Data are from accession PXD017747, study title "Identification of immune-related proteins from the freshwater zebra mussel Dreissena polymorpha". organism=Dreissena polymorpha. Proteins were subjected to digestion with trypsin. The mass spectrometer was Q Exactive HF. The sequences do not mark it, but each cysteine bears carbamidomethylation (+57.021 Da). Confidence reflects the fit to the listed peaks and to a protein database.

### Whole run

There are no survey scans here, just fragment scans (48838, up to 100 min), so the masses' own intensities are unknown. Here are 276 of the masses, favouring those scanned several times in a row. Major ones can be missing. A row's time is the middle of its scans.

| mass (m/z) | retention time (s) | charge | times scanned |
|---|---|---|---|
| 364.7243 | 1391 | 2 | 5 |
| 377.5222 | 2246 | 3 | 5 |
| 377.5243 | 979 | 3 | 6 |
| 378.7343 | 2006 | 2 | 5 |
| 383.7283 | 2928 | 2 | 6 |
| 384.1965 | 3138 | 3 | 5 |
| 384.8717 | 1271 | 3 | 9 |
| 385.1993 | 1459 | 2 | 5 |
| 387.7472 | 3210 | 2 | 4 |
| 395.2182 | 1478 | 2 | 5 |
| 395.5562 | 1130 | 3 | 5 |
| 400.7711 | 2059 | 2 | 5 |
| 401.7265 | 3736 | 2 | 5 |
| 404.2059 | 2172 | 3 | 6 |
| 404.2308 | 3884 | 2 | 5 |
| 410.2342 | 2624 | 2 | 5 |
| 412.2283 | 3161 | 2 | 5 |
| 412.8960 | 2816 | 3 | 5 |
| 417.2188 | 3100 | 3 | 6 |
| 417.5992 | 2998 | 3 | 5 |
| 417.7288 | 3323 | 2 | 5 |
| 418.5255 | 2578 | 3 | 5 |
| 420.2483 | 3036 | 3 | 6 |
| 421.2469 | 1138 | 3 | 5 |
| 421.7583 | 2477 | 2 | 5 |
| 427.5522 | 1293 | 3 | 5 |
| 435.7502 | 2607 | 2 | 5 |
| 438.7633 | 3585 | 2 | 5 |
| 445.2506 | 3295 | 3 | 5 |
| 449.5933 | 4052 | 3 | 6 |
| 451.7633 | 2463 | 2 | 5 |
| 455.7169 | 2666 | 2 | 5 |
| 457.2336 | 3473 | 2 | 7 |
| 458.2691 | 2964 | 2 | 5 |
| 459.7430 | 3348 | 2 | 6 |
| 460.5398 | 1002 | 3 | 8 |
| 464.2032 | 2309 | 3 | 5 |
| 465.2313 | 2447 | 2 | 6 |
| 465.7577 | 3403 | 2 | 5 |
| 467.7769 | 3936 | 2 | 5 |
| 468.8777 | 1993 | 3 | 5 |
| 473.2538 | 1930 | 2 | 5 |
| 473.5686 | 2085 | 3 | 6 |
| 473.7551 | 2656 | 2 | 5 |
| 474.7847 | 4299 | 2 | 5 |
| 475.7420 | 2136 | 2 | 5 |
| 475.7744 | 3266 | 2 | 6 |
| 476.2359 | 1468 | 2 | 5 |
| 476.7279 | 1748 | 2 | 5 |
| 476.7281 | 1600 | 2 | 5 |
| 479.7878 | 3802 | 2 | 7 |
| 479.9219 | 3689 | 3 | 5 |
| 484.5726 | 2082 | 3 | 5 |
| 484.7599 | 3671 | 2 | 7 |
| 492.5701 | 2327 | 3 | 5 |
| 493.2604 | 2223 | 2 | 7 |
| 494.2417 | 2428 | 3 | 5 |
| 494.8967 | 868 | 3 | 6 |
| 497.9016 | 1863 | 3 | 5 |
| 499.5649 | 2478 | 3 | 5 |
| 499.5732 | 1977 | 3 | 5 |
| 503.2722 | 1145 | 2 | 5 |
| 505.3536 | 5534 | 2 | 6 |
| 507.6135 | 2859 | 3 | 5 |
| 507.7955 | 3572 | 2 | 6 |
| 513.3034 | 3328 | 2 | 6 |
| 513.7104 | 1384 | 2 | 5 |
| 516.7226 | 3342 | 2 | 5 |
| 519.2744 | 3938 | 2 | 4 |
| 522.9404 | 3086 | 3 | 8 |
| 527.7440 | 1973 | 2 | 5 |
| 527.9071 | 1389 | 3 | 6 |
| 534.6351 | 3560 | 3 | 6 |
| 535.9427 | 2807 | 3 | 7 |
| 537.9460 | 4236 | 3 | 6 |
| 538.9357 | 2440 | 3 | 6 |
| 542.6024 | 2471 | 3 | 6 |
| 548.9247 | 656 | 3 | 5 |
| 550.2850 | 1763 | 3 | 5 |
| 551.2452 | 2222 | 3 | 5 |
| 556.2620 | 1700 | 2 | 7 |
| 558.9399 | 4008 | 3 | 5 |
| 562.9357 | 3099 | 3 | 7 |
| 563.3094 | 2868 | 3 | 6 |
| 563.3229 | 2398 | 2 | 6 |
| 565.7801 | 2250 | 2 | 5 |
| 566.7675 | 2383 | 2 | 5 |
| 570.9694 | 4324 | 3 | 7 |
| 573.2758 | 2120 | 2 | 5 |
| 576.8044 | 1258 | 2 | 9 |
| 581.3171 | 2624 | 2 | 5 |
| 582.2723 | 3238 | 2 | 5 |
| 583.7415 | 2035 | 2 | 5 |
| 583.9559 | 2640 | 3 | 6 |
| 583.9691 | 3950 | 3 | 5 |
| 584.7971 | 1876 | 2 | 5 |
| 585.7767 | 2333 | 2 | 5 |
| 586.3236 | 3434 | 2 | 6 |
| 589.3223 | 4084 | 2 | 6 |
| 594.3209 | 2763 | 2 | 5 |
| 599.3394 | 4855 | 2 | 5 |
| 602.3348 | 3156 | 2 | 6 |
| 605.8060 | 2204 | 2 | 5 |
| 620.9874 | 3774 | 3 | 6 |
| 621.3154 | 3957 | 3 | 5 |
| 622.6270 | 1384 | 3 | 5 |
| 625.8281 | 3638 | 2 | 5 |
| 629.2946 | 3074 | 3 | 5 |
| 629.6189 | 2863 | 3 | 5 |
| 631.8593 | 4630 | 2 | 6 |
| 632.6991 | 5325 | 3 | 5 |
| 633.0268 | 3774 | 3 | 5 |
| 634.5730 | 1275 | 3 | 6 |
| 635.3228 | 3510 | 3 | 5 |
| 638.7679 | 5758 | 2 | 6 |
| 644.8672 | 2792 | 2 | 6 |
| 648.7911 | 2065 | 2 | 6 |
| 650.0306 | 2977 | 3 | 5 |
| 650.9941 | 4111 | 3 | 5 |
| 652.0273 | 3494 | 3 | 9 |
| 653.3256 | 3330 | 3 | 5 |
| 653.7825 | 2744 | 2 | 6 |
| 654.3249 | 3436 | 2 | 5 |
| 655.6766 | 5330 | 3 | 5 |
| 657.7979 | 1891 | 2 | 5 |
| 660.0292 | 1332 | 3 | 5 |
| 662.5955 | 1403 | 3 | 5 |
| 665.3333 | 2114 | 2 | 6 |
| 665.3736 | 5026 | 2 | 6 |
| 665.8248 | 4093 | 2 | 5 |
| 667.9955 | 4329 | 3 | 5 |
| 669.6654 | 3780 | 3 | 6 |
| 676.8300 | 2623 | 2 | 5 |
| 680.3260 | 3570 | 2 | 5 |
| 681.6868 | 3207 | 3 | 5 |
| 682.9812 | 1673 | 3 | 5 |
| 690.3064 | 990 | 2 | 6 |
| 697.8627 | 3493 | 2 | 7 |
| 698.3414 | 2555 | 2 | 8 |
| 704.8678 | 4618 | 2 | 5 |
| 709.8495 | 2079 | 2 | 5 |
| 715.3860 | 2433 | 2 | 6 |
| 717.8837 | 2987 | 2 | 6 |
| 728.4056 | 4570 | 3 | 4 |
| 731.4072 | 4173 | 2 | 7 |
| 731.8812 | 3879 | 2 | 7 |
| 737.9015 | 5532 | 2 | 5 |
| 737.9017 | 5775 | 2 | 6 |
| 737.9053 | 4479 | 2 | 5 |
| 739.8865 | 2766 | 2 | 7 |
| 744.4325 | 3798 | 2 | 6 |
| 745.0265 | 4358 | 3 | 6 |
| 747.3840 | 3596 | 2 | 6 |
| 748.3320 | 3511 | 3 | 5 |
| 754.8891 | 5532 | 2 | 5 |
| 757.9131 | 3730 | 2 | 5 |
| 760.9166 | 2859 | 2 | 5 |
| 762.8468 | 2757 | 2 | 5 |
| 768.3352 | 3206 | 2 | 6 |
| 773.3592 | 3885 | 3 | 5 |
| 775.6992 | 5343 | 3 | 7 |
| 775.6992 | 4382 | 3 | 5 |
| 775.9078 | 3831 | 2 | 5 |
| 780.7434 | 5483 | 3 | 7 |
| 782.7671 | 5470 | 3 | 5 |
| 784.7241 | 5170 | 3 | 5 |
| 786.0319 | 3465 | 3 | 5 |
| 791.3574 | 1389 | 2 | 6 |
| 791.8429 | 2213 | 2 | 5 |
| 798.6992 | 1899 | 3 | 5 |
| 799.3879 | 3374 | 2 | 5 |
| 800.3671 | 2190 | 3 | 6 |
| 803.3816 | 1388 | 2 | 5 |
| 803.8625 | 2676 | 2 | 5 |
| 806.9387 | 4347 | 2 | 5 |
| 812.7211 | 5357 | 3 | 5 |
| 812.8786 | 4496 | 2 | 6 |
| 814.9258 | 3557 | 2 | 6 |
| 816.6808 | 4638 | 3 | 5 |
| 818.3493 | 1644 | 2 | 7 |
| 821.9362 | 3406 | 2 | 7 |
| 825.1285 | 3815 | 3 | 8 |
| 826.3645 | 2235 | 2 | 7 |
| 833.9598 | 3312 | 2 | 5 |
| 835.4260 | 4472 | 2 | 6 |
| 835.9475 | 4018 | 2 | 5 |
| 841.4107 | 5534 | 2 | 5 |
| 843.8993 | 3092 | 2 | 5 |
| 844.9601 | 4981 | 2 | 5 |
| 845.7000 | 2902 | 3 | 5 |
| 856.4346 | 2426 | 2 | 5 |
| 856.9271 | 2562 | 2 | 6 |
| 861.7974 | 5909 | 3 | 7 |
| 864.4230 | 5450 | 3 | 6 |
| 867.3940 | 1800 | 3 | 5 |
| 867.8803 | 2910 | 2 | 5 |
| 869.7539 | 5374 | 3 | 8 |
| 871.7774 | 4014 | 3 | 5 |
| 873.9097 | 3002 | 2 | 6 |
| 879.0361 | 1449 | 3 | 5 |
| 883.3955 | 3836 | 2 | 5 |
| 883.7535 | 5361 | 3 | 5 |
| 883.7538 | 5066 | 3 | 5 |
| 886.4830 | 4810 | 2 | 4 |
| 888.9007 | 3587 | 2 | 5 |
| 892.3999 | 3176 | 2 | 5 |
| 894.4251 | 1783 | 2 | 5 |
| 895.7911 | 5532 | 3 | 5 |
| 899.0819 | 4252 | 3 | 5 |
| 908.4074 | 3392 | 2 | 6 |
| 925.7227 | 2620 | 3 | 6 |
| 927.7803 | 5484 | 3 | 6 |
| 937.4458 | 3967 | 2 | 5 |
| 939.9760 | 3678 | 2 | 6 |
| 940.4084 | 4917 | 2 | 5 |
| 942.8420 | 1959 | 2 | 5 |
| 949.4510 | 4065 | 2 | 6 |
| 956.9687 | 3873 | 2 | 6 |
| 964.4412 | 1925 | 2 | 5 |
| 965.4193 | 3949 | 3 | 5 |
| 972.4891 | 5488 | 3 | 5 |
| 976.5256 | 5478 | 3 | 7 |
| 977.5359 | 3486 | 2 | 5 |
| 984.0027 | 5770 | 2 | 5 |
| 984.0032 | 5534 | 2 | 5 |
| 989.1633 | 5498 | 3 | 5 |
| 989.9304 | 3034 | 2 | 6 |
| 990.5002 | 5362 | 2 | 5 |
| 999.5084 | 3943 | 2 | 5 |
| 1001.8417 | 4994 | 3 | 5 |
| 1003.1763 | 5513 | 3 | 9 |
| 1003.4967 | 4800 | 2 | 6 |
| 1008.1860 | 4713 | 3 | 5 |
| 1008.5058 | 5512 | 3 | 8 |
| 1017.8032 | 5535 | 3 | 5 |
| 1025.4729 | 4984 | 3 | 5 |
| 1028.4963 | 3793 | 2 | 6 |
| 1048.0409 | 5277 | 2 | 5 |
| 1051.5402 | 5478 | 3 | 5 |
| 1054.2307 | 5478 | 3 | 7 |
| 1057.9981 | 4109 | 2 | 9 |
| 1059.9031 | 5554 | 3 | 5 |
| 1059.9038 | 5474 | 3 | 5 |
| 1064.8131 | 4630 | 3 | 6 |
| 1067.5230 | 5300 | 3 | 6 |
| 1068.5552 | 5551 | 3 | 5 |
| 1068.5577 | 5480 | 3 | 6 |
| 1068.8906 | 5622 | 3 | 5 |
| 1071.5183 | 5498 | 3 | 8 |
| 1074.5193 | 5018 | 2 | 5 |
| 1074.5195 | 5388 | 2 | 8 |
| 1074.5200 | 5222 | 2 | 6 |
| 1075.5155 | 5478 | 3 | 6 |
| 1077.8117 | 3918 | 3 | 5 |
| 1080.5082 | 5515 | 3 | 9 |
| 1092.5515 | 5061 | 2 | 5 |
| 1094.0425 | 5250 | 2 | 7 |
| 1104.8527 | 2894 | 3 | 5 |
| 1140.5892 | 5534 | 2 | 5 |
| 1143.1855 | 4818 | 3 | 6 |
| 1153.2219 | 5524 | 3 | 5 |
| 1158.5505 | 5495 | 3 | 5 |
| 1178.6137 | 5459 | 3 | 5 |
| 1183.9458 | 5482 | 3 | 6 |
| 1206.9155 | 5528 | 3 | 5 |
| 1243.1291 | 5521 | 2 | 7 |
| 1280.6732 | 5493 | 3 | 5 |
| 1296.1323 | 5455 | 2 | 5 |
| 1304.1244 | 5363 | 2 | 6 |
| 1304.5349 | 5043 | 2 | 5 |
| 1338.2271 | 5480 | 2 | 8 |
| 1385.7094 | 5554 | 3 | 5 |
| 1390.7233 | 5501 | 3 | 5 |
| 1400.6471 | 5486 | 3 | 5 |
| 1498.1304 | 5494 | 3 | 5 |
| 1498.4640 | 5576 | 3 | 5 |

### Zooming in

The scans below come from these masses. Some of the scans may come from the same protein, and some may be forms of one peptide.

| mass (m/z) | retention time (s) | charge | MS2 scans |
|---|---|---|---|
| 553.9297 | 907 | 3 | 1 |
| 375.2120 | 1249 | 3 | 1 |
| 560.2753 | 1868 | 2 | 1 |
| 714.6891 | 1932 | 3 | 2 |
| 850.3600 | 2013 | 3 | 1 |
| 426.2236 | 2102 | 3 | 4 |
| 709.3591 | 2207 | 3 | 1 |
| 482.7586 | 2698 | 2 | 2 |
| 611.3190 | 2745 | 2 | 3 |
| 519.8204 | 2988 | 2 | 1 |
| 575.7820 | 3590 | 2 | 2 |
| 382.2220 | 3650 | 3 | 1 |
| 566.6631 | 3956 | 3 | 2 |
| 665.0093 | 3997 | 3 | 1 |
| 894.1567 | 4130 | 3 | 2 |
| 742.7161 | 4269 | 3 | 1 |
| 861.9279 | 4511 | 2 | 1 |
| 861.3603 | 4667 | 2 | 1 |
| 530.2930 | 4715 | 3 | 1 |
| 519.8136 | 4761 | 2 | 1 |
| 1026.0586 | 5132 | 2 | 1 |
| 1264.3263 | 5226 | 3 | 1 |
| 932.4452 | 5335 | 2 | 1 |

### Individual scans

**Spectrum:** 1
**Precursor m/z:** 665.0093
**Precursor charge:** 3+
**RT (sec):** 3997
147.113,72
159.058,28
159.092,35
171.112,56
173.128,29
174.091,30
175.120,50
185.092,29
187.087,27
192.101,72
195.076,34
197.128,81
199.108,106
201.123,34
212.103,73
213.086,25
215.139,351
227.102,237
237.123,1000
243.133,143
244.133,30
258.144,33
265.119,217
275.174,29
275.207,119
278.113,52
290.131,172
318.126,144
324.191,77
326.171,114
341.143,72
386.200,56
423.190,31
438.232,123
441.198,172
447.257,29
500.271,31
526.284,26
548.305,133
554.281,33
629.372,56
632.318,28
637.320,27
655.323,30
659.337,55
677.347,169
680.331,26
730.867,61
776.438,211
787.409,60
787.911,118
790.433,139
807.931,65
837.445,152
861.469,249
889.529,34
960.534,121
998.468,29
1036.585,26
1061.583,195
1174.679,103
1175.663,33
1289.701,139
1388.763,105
Peptide: TYNPEVDLTVAIETGDKK 99%
Source protein: NTR domain-containing protein (DPMN_128611, A0A9D4JWL6)
Fragment assignments:
147.113: y1
275.207: y2
447.257: y4
548.305: y5
677.347: y6
790.433: y7
861.469: y8
960.534: y9
1061.583: y10
1174.679: y11
1289.701: y12
1388.763: y13
807.931: y15^2
265.119: b2
237.123: a2
659.337: precursor-NH3^3
171.112: int. VA
173.128: int. TV-CO
197.128: int. LT-H2O
199.108: int. PE-CO
201.123: int. TV
212.103: int. NP
215.139: int. LT
227.102: int. PE
243.133: int. IE
278.113: int. YN
326.171: int. PEV
441.198: int. PEVD
554.281: int. PEVDL

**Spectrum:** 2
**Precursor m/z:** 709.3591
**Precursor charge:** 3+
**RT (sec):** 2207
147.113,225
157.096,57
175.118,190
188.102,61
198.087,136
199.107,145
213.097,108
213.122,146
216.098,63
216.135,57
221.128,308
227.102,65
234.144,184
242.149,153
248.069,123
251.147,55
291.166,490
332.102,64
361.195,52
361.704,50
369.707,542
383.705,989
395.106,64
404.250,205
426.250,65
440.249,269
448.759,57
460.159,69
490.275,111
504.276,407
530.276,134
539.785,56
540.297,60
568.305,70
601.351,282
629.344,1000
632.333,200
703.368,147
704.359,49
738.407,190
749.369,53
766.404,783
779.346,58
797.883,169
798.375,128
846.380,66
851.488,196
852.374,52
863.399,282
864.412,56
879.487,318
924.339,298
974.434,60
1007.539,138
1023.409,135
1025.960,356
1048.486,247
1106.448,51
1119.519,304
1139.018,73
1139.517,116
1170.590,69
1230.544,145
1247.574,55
Peptide: MREIVHIQAGQCGNQIGSK 99%
Source protein: Tubulin beta chain (DPMN_082856, A0A9D3Y8V0)
Fragment assignments:
147.113: y1
234.144: y2
291.166: y3
404.250: y4
703.368: y7
863.399: y8
1048.486: y10
1119.519: y11
1247.574: y12
749.369: y14^2
530.276: b4
629.344: b5
766.404: b6
383.705: b6^2
879.487: b7
440.249: b7^2
1007.539: b8
504.276: b8^2
568.305: b10^2
632.333: b11^2
797.883: b14^2
216.135: y2-H2O
846.380: y8-NH3
974.434: y9-NH3
1230.544: y12-NH3
601.351: a5
738.407: a6
851.488: a7
242.149: int. IQ
332.102: int. CGN
460.159: int. QCGN

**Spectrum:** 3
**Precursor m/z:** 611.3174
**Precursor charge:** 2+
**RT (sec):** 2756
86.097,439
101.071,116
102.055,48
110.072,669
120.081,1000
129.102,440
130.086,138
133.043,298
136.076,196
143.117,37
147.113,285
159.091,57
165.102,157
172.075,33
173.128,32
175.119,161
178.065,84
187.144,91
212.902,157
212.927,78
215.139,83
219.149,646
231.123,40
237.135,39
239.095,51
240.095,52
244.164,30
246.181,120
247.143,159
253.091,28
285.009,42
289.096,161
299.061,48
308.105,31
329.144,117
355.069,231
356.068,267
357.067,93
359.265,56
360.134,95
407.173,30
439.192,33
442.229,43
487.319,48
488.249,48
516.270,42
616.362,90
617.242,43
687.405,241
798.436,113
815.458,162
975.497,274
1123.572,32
Peptide: VFCQAEQIVK 99%
Source protein: NTR domain-containing protein (DPMN_128611, A0A9D4JWL6)
Fragment assignments:
147.113: y1
246.181: y2
359.265: y3
487.319: y4
616.362: y5
687.405: y6
815.458: y7
975.497: y8
488.249: y8^2
247.143: b2
407.173: b3
129.102: y1-H2O
130.086: y1-NH3
798.436: y7-NH3
219.149: a2
289.096: int. CQ
308.105: int. FC
329.144: int. QAE
360.134: int. CQA
442.229: int. AEQI
86.097: L/I immonium
101.071: Q immonium
102.055: E immonium
120.081: F immonium
133.043: C(cam) immonium

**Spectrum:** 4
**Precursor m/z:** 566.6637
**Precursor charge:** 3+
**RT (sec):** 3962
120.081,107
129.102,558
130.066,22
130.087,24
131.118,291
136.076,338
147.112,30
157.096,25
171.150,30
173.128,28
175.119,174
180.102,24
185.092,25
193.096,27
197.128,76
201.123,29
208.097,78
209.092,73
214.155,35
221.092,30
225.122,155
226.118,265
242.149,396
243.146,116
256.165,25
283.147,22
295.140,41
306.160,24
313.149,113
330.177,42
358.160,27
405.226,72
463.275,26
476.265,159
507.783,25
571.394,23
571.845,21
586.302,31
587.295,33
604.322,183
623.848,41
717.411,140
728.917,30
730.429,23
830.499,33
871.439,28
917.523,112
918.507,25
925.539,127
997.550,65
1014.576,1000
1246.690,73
Peptide: LQISNKPSILQAVMR 99%
Source protein: NTR domain-containing protein (DPMN_128611, A0A9D4JWL6)
Fragment assignments:
175.119: y1
306.160: y2
405.226: y3
476.265: y4
604.322: y5
717.411: y6
830.499: y7
917.523: y8
1014.576: y9
571.845: y10^2
728.917: y13^2
242.149: b2
587.295: y5-NH3
997.550: y9-NH3
225.122: b2-NH3
214.155: a2
157.096: int. PS-CO
173.128: int. IS-CO
185.092: int. PS
201.123: int. IS
243.146: int. NK
330.177: int. SNK

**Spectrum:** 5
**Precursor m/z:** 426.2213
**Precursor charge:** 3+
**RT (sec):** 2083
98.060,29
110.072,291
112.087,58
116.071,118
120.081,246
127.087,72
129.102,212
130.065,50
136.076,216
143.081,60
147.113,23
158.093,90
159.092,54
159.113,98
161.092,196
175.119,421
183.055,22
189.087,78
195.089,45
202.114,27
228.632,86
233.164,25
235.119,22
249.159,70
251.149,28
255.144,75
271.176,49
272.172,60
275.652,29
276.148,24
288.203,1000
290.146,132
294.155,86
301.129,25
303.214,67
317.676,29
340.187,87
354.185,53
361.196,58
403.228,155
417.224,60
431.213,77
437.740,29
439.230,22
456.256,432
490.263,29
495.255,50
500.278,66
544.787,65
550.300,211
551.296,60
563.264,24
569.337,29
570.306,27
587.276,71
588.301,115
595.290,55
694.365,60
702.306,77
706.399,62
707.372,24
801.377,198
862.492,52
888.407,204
Peptide: TSVDRDISDIR 99%
Source protein: C-type lectin domain-containing protein (DPMN_160542, A0A9D4ENN9)
Fragment assignments:
175.119: y1
288.203: y2
403.228: y3
490.263: y4
437.740: y7^2
495.255: y8^2
544.787: y9^2
588.301: y10^2
189.087: b2
158.093: y1-NH3
271.176: y2-NH3
161.092: a2
112.087: R-NH3 immonium
Likely also present: LYHGVHLPSPR (3+), giving y2 272.172, y4 456.256, y5 569.337, b5 570.306, y6 706.399, y8 862.492

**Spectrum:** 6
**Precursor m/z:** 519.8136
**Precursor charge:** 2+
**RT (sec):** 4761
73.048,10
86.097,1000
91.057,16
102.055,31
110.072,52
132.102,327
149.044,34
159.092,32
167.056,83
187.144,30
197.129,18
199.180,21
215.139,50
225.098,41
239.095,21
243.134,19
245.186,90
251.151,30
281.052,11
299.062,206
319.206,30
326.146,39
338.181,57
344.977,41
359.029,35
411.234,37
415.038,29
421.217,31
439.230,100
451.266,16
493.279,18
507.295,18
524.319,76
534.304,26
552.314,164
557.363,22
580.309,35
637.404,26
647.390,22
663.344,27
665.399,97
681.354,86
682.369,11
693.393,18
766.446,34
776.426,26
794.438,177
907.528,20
Peptide: unknown

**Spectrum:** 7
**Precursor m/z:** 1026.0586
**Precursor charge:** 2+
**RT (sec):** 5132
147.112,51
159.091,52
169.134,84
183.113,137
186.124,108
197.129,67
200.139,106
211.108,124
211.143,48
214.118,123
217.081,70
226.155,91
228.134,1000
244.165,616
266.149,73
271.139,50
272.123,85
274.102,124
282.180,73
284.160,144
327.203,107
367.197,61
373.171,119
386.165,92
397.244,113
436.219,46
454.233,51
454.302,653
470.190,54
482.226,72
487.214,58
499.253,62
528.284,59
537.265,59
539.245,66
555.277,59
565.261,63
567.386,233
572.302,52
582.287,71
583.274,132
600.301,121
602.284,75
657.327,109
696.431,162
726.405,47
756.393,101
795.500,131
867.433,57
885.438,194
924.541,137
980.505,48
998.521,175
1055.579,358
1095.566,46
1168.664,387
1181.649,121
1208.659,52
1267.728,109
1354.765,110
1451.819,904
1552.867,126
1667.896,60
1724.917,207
Peptide: no confident match

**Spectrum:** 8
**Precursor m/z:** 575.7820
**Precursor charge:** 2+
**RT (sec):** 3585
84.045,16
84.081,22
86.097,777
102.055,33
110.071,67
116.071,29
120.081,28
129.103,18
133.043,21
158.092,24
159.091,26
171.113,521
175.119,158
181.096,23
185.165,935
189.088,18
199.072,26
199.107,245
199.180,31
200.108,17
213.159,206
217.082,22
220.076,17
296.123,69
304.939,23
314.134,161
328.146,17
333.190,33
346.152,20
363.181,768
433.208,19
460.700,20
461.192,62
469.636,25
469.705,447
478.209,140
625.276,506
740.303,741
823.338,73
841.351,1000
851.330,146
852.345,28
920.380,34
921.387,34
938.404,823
Peptide: LVPTDFDGMR 75%
Fragment assignments:
175.119: y1
363.181: y3
478.209: y4
625.276: y5
740.303: y6
841.351: y7
938.404: y8
469.705: y8^2
213.159: b2
158.092: y1-NH3
346.152: y3-NH3
823.338: y7-H2O
460.700: y8-H2O^2
461.192: y8-NH3^2
185.165: a2
171.113: int. PT-CO
181.096: int. PT-H2O
189.088: int. TD-CO
199.072: int. TD-H2O
199.107: int. PT
217.082: int. TD
296.123: int. PTD-H2O
314.134: int. PTD
86.097: L/I immonium
120.081: F immonium

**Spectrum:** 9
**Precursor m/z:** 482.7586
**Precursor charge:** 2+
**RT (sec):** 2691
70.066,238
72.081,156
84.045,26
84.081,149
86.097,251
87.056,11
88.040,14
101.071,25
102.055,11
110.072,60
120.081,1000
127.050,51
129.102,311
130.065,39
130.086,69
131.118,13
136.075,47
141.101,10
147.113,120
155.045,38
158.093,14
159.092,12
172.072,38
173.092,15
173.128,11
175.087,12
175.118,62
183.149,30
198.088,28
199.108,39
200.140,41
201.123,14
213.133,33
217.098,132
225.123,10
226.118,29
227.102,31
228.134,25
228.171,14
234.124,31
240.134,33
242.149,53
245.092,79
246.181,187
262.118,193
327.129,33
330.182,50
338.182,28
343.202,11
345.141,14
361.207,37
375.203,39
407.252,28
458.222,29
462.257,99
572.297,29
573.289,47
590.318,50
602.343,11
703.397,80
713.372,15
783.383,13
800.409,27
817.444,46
Peptide: FNLQTDVK 99%
Source protein: NTR domain-containing protein (DPMN_128611, A0A9D4JWL6)
Fragment assignments:
147.113: y1
246.181: y2
361.207: y3
462.257: y4
590.318: y5
703.397: y6
817.444: y7
262.118: b2
375.203: b3
129.102: y1-H2O
130.086: y1-NH3
228.171: y2-H2O
343.202: y3-H2O
572.297: y5-H2O
573.289: y5-NH3
245.092: b2-NH3
234.124: a2
200.140: int. NL-CO
228.134: int. NL
242.149: int. LQ
327.129: int. QTD-H2O
345.141: int. QTD
458.222: int. LQTD
72.081: V immonium
84.045: Q-NH3 immonium
84.081: K-NH3 immonium
86.097: L/I immonium
87.056: N immonium
88.040: D immonium
101.071: Q immonium
120.081: F immonium

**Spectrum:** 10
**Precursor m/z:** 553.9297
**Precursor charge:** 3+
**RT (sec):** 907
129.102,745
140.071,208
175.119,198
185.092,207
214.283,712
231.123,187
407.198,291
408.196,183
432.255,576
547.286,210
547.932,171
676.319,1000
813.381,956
Peptide: QTGTMEAKHEDSGIR 90%
Source protein: NTR domain-containing protein (DPMN_128611, A0A9D4JWL6)
Fragment assignments:
175.119: y1
432.255: y4
547.286: y5
676.319: y6
813.381: y7
407.198: y7^2
547.932: precursor-H2O^3

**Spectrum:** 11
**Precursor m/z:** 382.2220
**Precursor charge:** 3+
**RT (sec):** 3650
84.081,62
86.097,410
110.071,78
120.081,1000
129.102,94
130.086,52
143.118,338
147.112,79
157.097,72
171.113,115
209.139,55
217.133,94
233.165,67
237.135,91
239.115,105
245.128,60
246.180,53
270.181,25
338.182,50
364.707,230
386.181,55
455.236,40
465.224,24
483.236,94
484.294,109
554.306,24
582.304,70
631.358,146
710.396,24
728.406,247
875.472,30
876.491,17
Peptide: VGIFPFTHVK 99%
Source protein: Adapter molecule Crk (DPMN_008509, A0A9D4MV96)
Fragment assignments:
147.112: y1
246.180: y2
484.294: y4
631.358: y5
728.406: y6
364.707: y6^2
875.472: y7
157.097: b2
270.181: b3
130.086: y1-NH3
710.396: y6-H2O
129.102: a2
143.118: int. GI-CO
171.113: int. GI
209.139: int. HV-CO
217.133: int. FP-CO
237.135: int. HV
239.115: int. TH
245.128: int. FP
338.182: int. THV
386.181: int. FTH
483.236: int. PFTH
582.304: int. PFTHV
84.081: K-NH3 immonium
86.097: L/I immonium
110.071: H immonium
120.081: F immonium

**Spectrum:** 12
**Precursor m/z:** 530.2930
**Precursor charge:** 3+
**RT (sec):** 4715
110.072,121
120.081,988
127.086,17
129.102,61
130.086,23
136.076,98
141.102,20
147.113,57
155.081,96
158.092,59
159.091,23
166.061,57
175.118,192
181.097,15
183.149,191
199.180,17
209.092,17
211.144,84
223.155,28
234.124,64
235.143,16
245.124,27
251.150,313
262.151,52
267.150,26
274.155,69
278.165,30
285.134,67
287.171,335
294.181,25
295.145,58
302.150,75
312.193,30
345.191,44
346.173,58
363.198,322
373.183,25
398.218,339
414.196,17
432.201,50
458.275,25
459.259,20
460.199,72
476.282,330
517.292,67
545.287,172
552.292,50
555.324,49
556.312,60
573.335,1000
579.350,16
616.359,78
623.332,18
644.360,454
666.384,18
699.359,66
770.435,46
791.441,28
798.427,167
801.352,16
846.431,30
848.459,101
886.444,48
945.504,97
Peptide: LHFFVPGFAPLTSR 99%
Source protein: Tubulin beta chain (DPMN_082856, A0A9D3Y8V0)
Fragment assignments:
175.118: y1
262.151: y2
363.198: y3
476.282: y4
573.335: y5
287.171: y5^2
791.441: y7
848.459: y8
251.150: b2
398.218: b3
545.287: b4
644.360: b5
798.427: b7
945.504: b8
158.092: y1-NH3
245.124: y2-NH3
345.191: y3-H2O
346.173: y3-NH3
458.275: y4-H2O
459.259: y4-NH3
555.324: y5-H2O
556.312: y5-NH3
278.165: y5-H2O^2
223.155: a2
517.292: a4
616.359: a5
770.435: a7
127.086: int. PG-CO
155.081: int. PG
183.149: int. PL-CO
211.144: int. PL
267.150: int. FF-CO
285.134: int. HF
294.181: int. PLT-H2O
295.145: int. FF
302.150: int. PGF
312.193: int. PLT
373.183: int. PGFA
432.201: int. HFF
110.072: H immonium
120.081: F immonium

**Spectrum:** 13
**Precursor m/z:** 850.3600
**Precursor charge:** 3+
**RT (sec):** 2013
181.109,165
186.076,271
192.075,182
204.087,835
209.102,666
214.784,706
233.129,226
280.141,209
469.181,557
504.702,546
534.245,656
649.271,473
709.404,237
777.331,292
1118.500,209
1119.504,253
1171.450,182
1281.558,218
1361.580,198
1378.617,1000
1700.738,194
Peptide: AHASGM[Oxidation]HDNAYPYNNLQDACAGR 90%
Source protein: SH3b domain-containing protein (DPMN_181315, A0A9D4DC42)
Fragment assignments:
534.245: y5
649.271: y6
777.331: y7
1118.500: y10
1281.558: y11
1378.617: y12
209.102: b2
280.141: b3
469.181: b9^2
504.702: b10^2
1171.450: b11
1361.580: y12-NH3
181.109: a2
1119.504: y10 13C

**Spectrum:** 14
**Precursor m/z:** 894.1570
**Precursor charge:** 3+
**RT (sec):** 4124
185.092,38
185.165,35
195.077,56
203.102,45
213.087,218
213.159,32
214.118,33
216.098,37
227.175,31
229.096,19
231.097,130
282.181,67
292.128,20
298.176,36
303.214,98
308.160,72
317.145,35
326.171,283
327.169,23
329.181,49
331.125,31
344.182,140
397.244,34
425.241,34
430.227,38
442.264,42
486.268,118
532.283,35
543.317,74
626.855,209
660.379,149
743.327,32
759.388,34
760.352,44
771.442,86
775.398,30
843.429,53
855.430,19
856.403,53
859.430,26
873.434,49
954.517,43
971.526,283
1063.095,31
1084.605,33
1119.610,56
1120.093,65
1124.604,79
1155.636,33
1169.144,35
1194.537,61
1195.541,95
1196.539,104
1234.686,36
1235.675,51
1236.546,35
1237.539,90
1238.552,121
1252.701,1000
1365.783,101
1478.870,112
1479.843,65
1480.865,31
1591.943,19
Peptide: LQISNKPSILQAVMRNFVIELTK plus a calcium ion in place of two protons (+37.947 Da), site not determined 40%
Source protein: NTR domain-containing protein (DPMN_128611, A0A9D4JWL6), if the peptide is right
Fragment assignments:
1063.095: y18^2
1120.093: y19^2
442.264: b4
425.241: b4-NH3

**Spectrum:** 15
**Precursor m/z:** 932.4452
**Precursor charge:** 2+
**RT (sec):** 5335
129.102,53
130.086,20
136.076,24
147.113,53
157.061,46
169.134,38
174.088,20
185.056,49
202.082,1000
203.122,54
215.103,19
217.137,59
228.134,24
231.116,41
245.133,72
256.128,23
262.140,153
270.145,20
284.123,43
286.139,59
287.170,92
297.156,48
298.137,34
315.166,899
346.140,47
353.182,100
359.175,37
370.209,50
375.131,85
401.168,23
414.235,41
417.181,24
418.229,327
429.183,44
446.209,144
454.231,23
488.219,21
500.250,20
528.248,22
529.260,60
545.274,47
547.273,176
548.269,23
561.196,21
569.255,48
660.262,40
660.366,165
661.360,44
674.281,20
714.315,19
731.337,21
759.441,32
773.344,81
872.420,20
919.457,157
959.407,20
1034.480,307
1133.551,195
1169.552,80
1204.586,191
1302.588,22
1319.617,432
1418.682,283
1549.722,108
Peptide: SNLMVDAVDCVLEGVDK 99%
Source protein: NTR domain-containing protein (DPMN_128611, A0A9D4JWL6)
Fragment assignments:
147.113: y1
262.140: y2
418.229: y4
547.273: y5
919.457: y8
1034.480: y9
1133.551: y10
1204.586: y11
1319.617: y12
1418.682: y13
1549.722: y14
202.082: b2
315.166: b3
446.209: b4
545.274: b5
731.337: b7
129.102: y1-H2O
130.086: y1-NH3
529.260: y5-H2O
1302.588: y12-NH3
185.056: b2-NH3
297.156: b3-H2O
298.137: b3-NH3
429.183: b4-NH3
528.248: b5-NH3
714.315: b7-NH3
174.088: a2
287.170: a3
203.122: int. MV-CO
215.103: int. VD
217.137: int. LM-CO
228.134: int. NL
231.116: int. MV
245.133: int. LM
286.139: int. VDA
359.175: int. NLM
375.131: int. VDC
401.168: int. DAVD
417.181: int. MVDA
488.219: int. DCVL

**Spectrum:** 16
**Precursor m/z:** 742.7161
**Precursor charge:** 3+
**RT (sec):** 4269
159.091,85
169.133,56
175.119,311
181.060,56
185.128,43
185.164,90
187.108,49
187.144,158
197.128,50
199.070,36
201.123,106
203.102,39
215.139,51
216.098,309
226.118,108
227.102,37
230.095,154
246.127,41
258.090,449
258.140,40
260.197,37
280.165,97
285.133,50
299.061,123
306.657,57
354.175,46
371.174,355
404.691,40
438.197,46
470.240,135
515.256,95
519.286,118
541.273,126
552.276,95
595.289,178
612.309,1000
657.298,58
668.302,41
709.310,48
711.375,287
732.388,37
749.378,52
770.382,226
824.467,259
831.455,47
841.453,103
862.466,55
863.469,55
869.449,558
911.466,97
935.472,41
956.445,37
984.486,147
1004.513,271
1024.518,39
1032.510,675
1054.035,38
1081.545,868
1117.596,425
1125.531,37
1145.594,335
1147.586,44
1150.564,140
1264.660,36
Peptide: NGAREEIVYIPCIVPPQDR 99%
Source protein: Methanethiol oxidase (DPMN_140321, A0A9D4GA85)
Fragment assignments:
175.119: y1
515.256: y4
612.309: y5
306.657: y5^2
711.375: y6
824.467: y7
984.486: y8
1081.545: y9
541.273: y9^2
657.298: b6
770.382: b7
869.449: b8
1032.510: b9
1145.594: b10
595.289: y5-NH3
749.378: b13-H2O^2
841.453: a8
1004.513: a9
1117.596: a10
169.133: int. VP-CO
197.128: int. VP
226.118: int. PQ
230.095: int. PC-CO
258.090: int. PC
371.174: int. IPC
438.197: int. PPQD
470.240: int. PCIV

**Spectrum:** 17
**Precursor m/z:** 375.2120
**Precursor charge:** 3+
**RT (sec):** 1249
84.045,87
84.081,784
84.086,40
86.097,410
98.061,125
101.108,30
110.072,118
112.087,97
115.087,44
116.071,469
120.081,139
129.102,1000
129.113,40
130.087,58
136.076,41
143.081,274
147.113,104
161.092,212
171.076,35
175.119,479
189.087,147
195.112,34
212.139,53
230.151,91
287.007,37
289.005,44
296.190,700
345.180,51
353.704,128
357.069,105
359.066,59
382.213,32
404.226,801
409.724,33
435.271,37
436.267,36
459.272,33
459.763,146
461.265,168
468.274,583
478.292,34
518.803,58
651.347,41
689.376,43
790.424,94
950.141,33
Peptide: STKTDIFRR 99%
Source protein: NTR domain-containing protein (DPMN_128611, A0A9D4JWL6)
Fragment assignments:
175.119: y1
478.292: y3
296.190: y4^2
353.704: y5^2
404.226: y6^2
468.274: y7^2
518.803: y8^2
189.087: b2
461.265: y3-NH3
689.376: y5-NH3
790.424: y6-NH3
459.272: y7-H2O^2
459.763: y7-NH3^2
171.076: b2-H2O
161.092: a2
212.139: int. TK-H2O
230.151: int. TK
345.180: int. KTD
84.081: K-NH3 immonium
86.097: L/I immonium
101.108: K immonium
112.087: R-NH3 immonium
120.081: F immonium
129.113: R immonium

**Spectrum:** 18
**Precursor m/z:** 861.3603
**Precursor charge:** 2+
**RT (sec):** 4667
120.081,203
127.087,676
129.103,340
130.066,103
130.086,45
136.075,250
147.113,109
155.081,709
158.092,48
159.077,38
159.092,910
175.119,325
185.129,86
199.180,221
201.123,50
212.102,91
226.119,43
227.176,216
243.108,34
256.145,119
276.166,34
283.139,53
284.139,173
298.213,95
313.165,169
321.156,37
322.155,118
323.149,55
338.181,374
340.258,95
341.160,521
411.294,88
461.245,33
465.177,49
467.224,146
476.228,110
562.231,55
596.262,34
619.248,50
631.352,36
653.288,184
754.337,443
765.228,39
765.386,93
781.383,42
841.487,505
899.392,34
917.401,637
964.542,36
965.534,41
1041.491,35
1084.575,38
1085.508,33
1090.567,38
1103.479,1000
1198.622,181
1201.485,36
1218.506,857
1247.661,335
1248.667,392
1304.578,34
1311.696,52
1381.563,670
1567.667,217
Peptide: not identified

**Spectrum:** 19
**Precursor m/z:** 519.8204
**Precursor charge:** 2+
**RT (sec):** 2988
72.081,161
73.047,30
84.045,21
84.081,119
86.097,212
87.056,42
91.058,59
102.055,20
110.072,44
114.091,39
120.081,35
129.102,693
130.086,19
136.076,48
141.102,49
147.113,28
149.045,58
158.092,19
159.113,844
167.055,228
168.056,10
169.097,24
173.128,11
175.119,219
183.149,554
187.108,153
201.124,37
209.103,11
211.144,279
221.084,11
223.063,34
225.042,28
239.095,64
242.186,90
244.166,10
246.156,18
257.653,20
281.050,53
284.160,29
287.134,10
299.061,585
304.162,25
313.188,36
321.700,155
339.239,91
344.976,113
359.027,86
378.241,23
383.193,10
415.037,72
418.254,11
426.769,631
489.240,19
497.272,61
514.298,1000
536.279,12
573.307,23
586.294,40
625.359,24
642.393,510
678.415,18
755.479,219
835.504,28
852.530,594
Peptide: unassigned

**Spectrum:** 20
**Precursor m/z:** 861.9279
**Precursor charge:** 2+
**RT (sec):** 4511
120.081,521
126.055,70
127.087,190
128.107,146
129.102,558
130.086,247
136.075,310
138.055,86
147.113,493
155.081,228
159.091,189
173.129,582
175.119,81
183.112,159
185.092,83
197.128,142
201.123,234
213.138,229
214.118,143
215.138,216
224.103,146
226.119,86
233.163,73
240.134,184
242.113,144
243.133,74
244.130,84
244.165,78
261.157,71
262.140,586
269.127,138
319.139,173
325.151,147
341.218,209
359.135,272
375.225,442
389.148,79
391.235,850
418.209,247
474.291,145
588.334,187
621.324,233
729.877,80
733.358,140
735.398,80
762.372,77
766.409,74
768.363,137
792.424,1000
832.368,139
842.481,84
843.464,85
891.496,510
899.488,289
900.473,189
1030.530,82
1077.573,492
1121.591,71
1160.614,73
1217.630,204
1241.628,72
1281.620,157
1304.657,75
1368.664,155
Peptide: VTGPSGM[Oxidation]WVGFNVIDK 99%
Source protein: NTR domain-containing protein (DPMN_128611, A0A9D4JWL6)
Fragment assignments:
147.113: y1
262.140: y2
375.225: y3
474.291: y4
588.334: y5
735.398: y6
792.424: y7
891.496: y8
1077.573: y9
1281.620: y11
1368.664: y12
733.358: y13^2
201.123: b2
832.368: b8
129.102: y1-H2O
130.086: y1-NH3
244.130: y2-H2O
1160.614: y10-CH4SO
1217.630: y11-CH4SO
1304.657: y12-CH4SO
183.112: b2-H2O
240.134: b3-H2O
768.363: b8-CH4SO
173.129: a2
127.087: int. GP-CO
155.081: int. GP
185.092: int. PS
214.118: int. NV
224.103: int. GPS-H2O
242.113: int. GPS
319.139: int. GFN
389.148: int. PSGM[Oxidation]
418.209: int. VGFN
120.081: F immonium
159.091: W immonium

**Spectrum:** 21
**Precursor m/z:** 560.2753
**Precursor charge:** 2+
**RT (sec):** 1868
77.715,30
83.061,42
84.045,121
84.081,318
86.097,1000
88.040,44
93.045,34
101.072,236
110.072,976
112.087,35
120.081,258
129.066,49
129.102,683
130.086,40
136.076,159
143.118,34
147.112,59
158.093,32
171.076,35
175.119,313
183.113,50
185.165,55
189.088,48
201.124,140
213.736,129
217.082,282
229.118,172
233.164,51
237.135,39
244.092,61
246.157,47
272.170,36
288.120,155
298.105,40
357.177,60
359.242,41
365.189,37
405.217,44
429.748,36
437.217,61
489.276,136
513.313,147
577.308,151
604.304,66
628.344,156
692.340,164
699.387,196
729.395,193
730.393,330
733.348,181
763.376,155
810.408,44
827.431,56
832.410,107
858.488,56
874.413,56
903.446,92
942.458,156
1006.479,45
Peptide: IDQADAM[Oxidation]IAR 99%
Source protein: C-type lectin domain-containing protein (DPMN_160542, A0A9D4ENN9)
Fragment assignments:
175.119: y1
246.157: y2
359.242: y3
577.308: y5
692.340: y6
763.376: y7
1006.479: y9
229.118: b2
357.177: b3
874.413: b8
158.093: y1-NH3
513.313: y5-CH4SO
628.344: y6-CH4SO
437.217: y8-H2O^2
201.124: a2
84.045: Q-NH3 immonium
86.097: L/I immonium
88.040: D immonium
101.072: Q immonium
112.087: R-NH3 immonium

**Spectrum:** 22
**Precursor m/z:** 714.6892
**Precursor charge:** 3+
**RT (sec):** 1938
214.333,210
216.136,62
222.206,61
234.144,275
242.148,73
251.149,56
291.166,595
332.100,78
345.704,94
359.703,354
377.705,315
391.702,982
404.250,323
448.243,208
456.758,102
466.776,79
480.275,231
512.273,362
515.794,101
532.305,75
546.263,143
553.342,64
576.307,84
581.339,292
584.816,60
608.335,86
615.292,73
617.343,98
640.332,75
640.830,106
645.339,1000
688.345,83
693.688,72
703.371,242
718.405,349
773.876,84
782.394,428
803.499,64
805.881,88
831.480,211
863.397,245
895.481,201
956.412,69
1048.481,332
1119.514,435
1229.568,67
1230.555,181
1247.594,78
Relative to scan 2, the neutral mass is about 15.99 Da heavier. The peaks in common include scan 2's y2, y3, y4, y7, y8, y10 and y11. Shifted by that mass, divided by the ion's charge: that scan's b4 to 546.263, b5 to 645.339, b6 to 782.394, b6^2 to 391.702, b7 to 895.481.
Peptide: M[Oxidation]REIVHIQAGQCGNQIGSK 99%
Source protein: Tubulin beta chain (DPMN_082856, A0A9D3Y8V0)
Fragment assignments:
234.144: y2
291.166: y3
404.250: y4
532.305: y5
703.371: y7
863.397: y8
1048.481: y10
1119.514: y11
546.263: b4
645.339: b5
782.394: b6
391.702: b6^2
895.481: b7
448.243: b7^2
512.273: b8^2
576.307: b10^2
640.332: b11^2
805.881: b14^2
216.136: y2-H2O
1229.568: y12-H2O
1230.555: y12-NH3
615.292: y12-H2O^2
581.339: b5-CH4SO
831.480: b7-CH4SO
617.343: a5
242.148: int. IQ
251.149: int. HI
332.100: int. CGN
640.830: b11^2 13C

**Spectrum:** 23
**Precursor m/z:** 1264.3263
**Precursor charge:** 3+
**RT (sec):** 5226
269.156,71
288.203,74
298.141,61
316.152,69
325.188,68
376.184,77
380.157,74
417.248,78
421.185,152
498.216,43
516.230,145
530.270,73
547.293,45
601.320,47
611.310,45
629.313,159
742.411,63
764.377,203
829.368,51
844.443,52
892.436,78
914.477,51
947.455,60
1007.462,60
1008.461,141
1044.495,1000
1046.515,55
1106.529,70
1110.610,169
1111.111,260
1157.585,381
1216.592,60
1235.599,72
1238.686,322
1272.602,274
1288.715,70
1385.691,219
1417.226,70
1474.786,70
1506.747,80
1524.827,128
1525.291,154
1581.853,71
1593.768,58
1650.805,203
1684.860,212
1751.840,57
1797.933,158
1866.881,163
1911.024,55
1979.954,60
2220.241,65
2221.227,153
Peptide: AELDSLLTDEQ[Deamidated]VANAPVLILGNKIDIPGAASEDEIR 35%; or AELDSLLTDEQVAN[Deamidated]APVLILGNKIDIPGAASEDEIR 30%
Source protein: small monomeric GTPase (DPMN_032545, A0A9D4M4X2), if the peptide is right
Fragment assignments (best match):
288.203: y2
417.248: y3
947.455: y9
1044.495: y10
1157.585: y11
1272.602: y12
1385.691: y13
1684.860: y16
1797.933: y17
1911.024: y18
2220.241: y21
1110.610: y21^2
1238.686: y24^2
1417.226: y27^2
1474.786: y28^2
1525.291: y29^2
1581.853: y30^2
516.230: b5
629.313: b6
742.411: b7
498.216: b5-H2O
611.310: b6-H2O
1650.805: b16-H2O
601.320: a6
298.141: int. LDS-H2O
316.152: int. LDS
1111.111: y21^2 13C
2221.227: y21 13C

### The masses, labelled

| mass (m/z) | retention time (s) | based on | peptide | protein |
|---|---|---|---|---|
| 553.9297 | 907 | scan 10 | QTGTMEAKHEDSGIR | NTR domain-containing protein (A0A9D4JWL6) |
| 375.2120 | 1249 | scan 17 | STKTDIFRR | NTR domain-containing protein (A0A9D4JWL6) |
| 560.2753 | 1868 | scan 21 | IDQADAM[Oxidation]IAR | C-type lectin domain-containing protein (A0A9D4ENN9) |
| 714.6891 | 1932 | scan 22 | M[Oxidation]REIVHIQAGQCGNQIGSK | Tubulin beta chain (A0A9D3Y8V0) |
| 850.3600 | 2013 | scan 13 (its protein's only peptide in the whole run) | AHASGM[Oxidation]HDNAYPYNNLQDACAGR | SH3b domain-containing protein (A0A9D4DC42) (rests on one peptide) |
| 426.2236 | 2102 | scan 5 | TSVDRDISDIR | C-type lectin domain-containing protein (A0A9D4ENN9) |
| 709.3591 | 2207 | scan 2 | MREIVHIQAGQCGNQIGSK | Tubulin beta chain (A0A9D3Y8V0) |
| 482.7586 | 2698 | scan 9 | FNLQTDVK | NTR domain-containing protein (A0A9D4JWL6) |
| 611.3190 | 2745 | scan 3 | VFCQAEQIVK | NTR domain-containing protein (A0A9D4JWL6) |
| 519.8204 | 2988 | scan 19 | unknown | - |
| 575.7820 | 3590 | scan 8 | LVPTDFDGMR (uncertain) | - |
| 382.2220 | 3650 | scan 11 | VGIFPFTHVK | Adapter molecule Crk (A0A9D4MV96) |
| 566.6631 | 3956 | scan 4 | LQISNKPSILQAVMR | NTR domain-containing protein (A0A9D4JWL6) |
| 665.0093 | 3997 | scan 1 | TYNPEVDLTVAIETGDKK | NTR domain-containing protein (A0A9D4JWL6) |
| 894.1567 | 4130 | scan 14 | LQISNKPSILQAVMRNFVIELTK plus a calcium ion in place of two protons (+37.947 Da), site not determined (only a guess) | NTR domain-containing protein (A0A9D4JWL6), if the peptide is right |
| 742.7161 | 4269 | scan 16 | NGAREEIVYIPCIVPPQDR | Methanethiol oxidase (A0A9D4GA85) |
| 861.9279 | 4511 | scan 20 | VTGPSGM[Oxidation]WVGFNVIDK | NTR domain-containing protein (A0A9D4JWL6) |
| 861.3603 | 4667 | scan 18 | unknown | - |
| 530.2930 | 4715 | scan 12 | LHFFVPGFAPLTSR | Tubulin beta chain (A0A9D3Y8V0) |
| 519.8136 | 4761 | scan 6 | unknown | - |
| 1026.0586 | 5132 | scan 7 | unknown | - |
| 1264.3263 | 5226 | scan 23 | AELDSLLTDEQ[Deamidated]VANAPVLILGNKIDIPGAASEDEIR (only a guess) | small monomeric GTPase (A0A9D4M4X2), if the peptide is right |
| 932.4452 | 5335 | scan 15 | SNLMVDAVDCVLEGVDK | NTR domain-containing protein (A0A9D4JWL6) |

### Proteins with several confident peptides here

- Scans 1, 3, 4, 9, 10, 15, 17 and 20: 8 peptides of NTR domain-containing protein (DPMN_128611, A0A9D4JWL6). These scans cover residues 43-58, 483-499, 527-541, 580-589, 696-704, 786-803, 945-952 and 1200-1214 of its 1228 residues. Scan 14 may belong here too.
- Scans 2, 12 and 22: 2 peptides of Tubulin beta chain (DPMN_082856, A0A9D3Y8V0). These scans cover residues 1-19 and 263-276 of its 446 residues.
- Scans 5 and 21: 2 peptides of C-type lectin domain-containing protein (DPMN_160542, A0A9D4ENN9). These scans cover residues 40-50 and 292-301 of its 459 residues.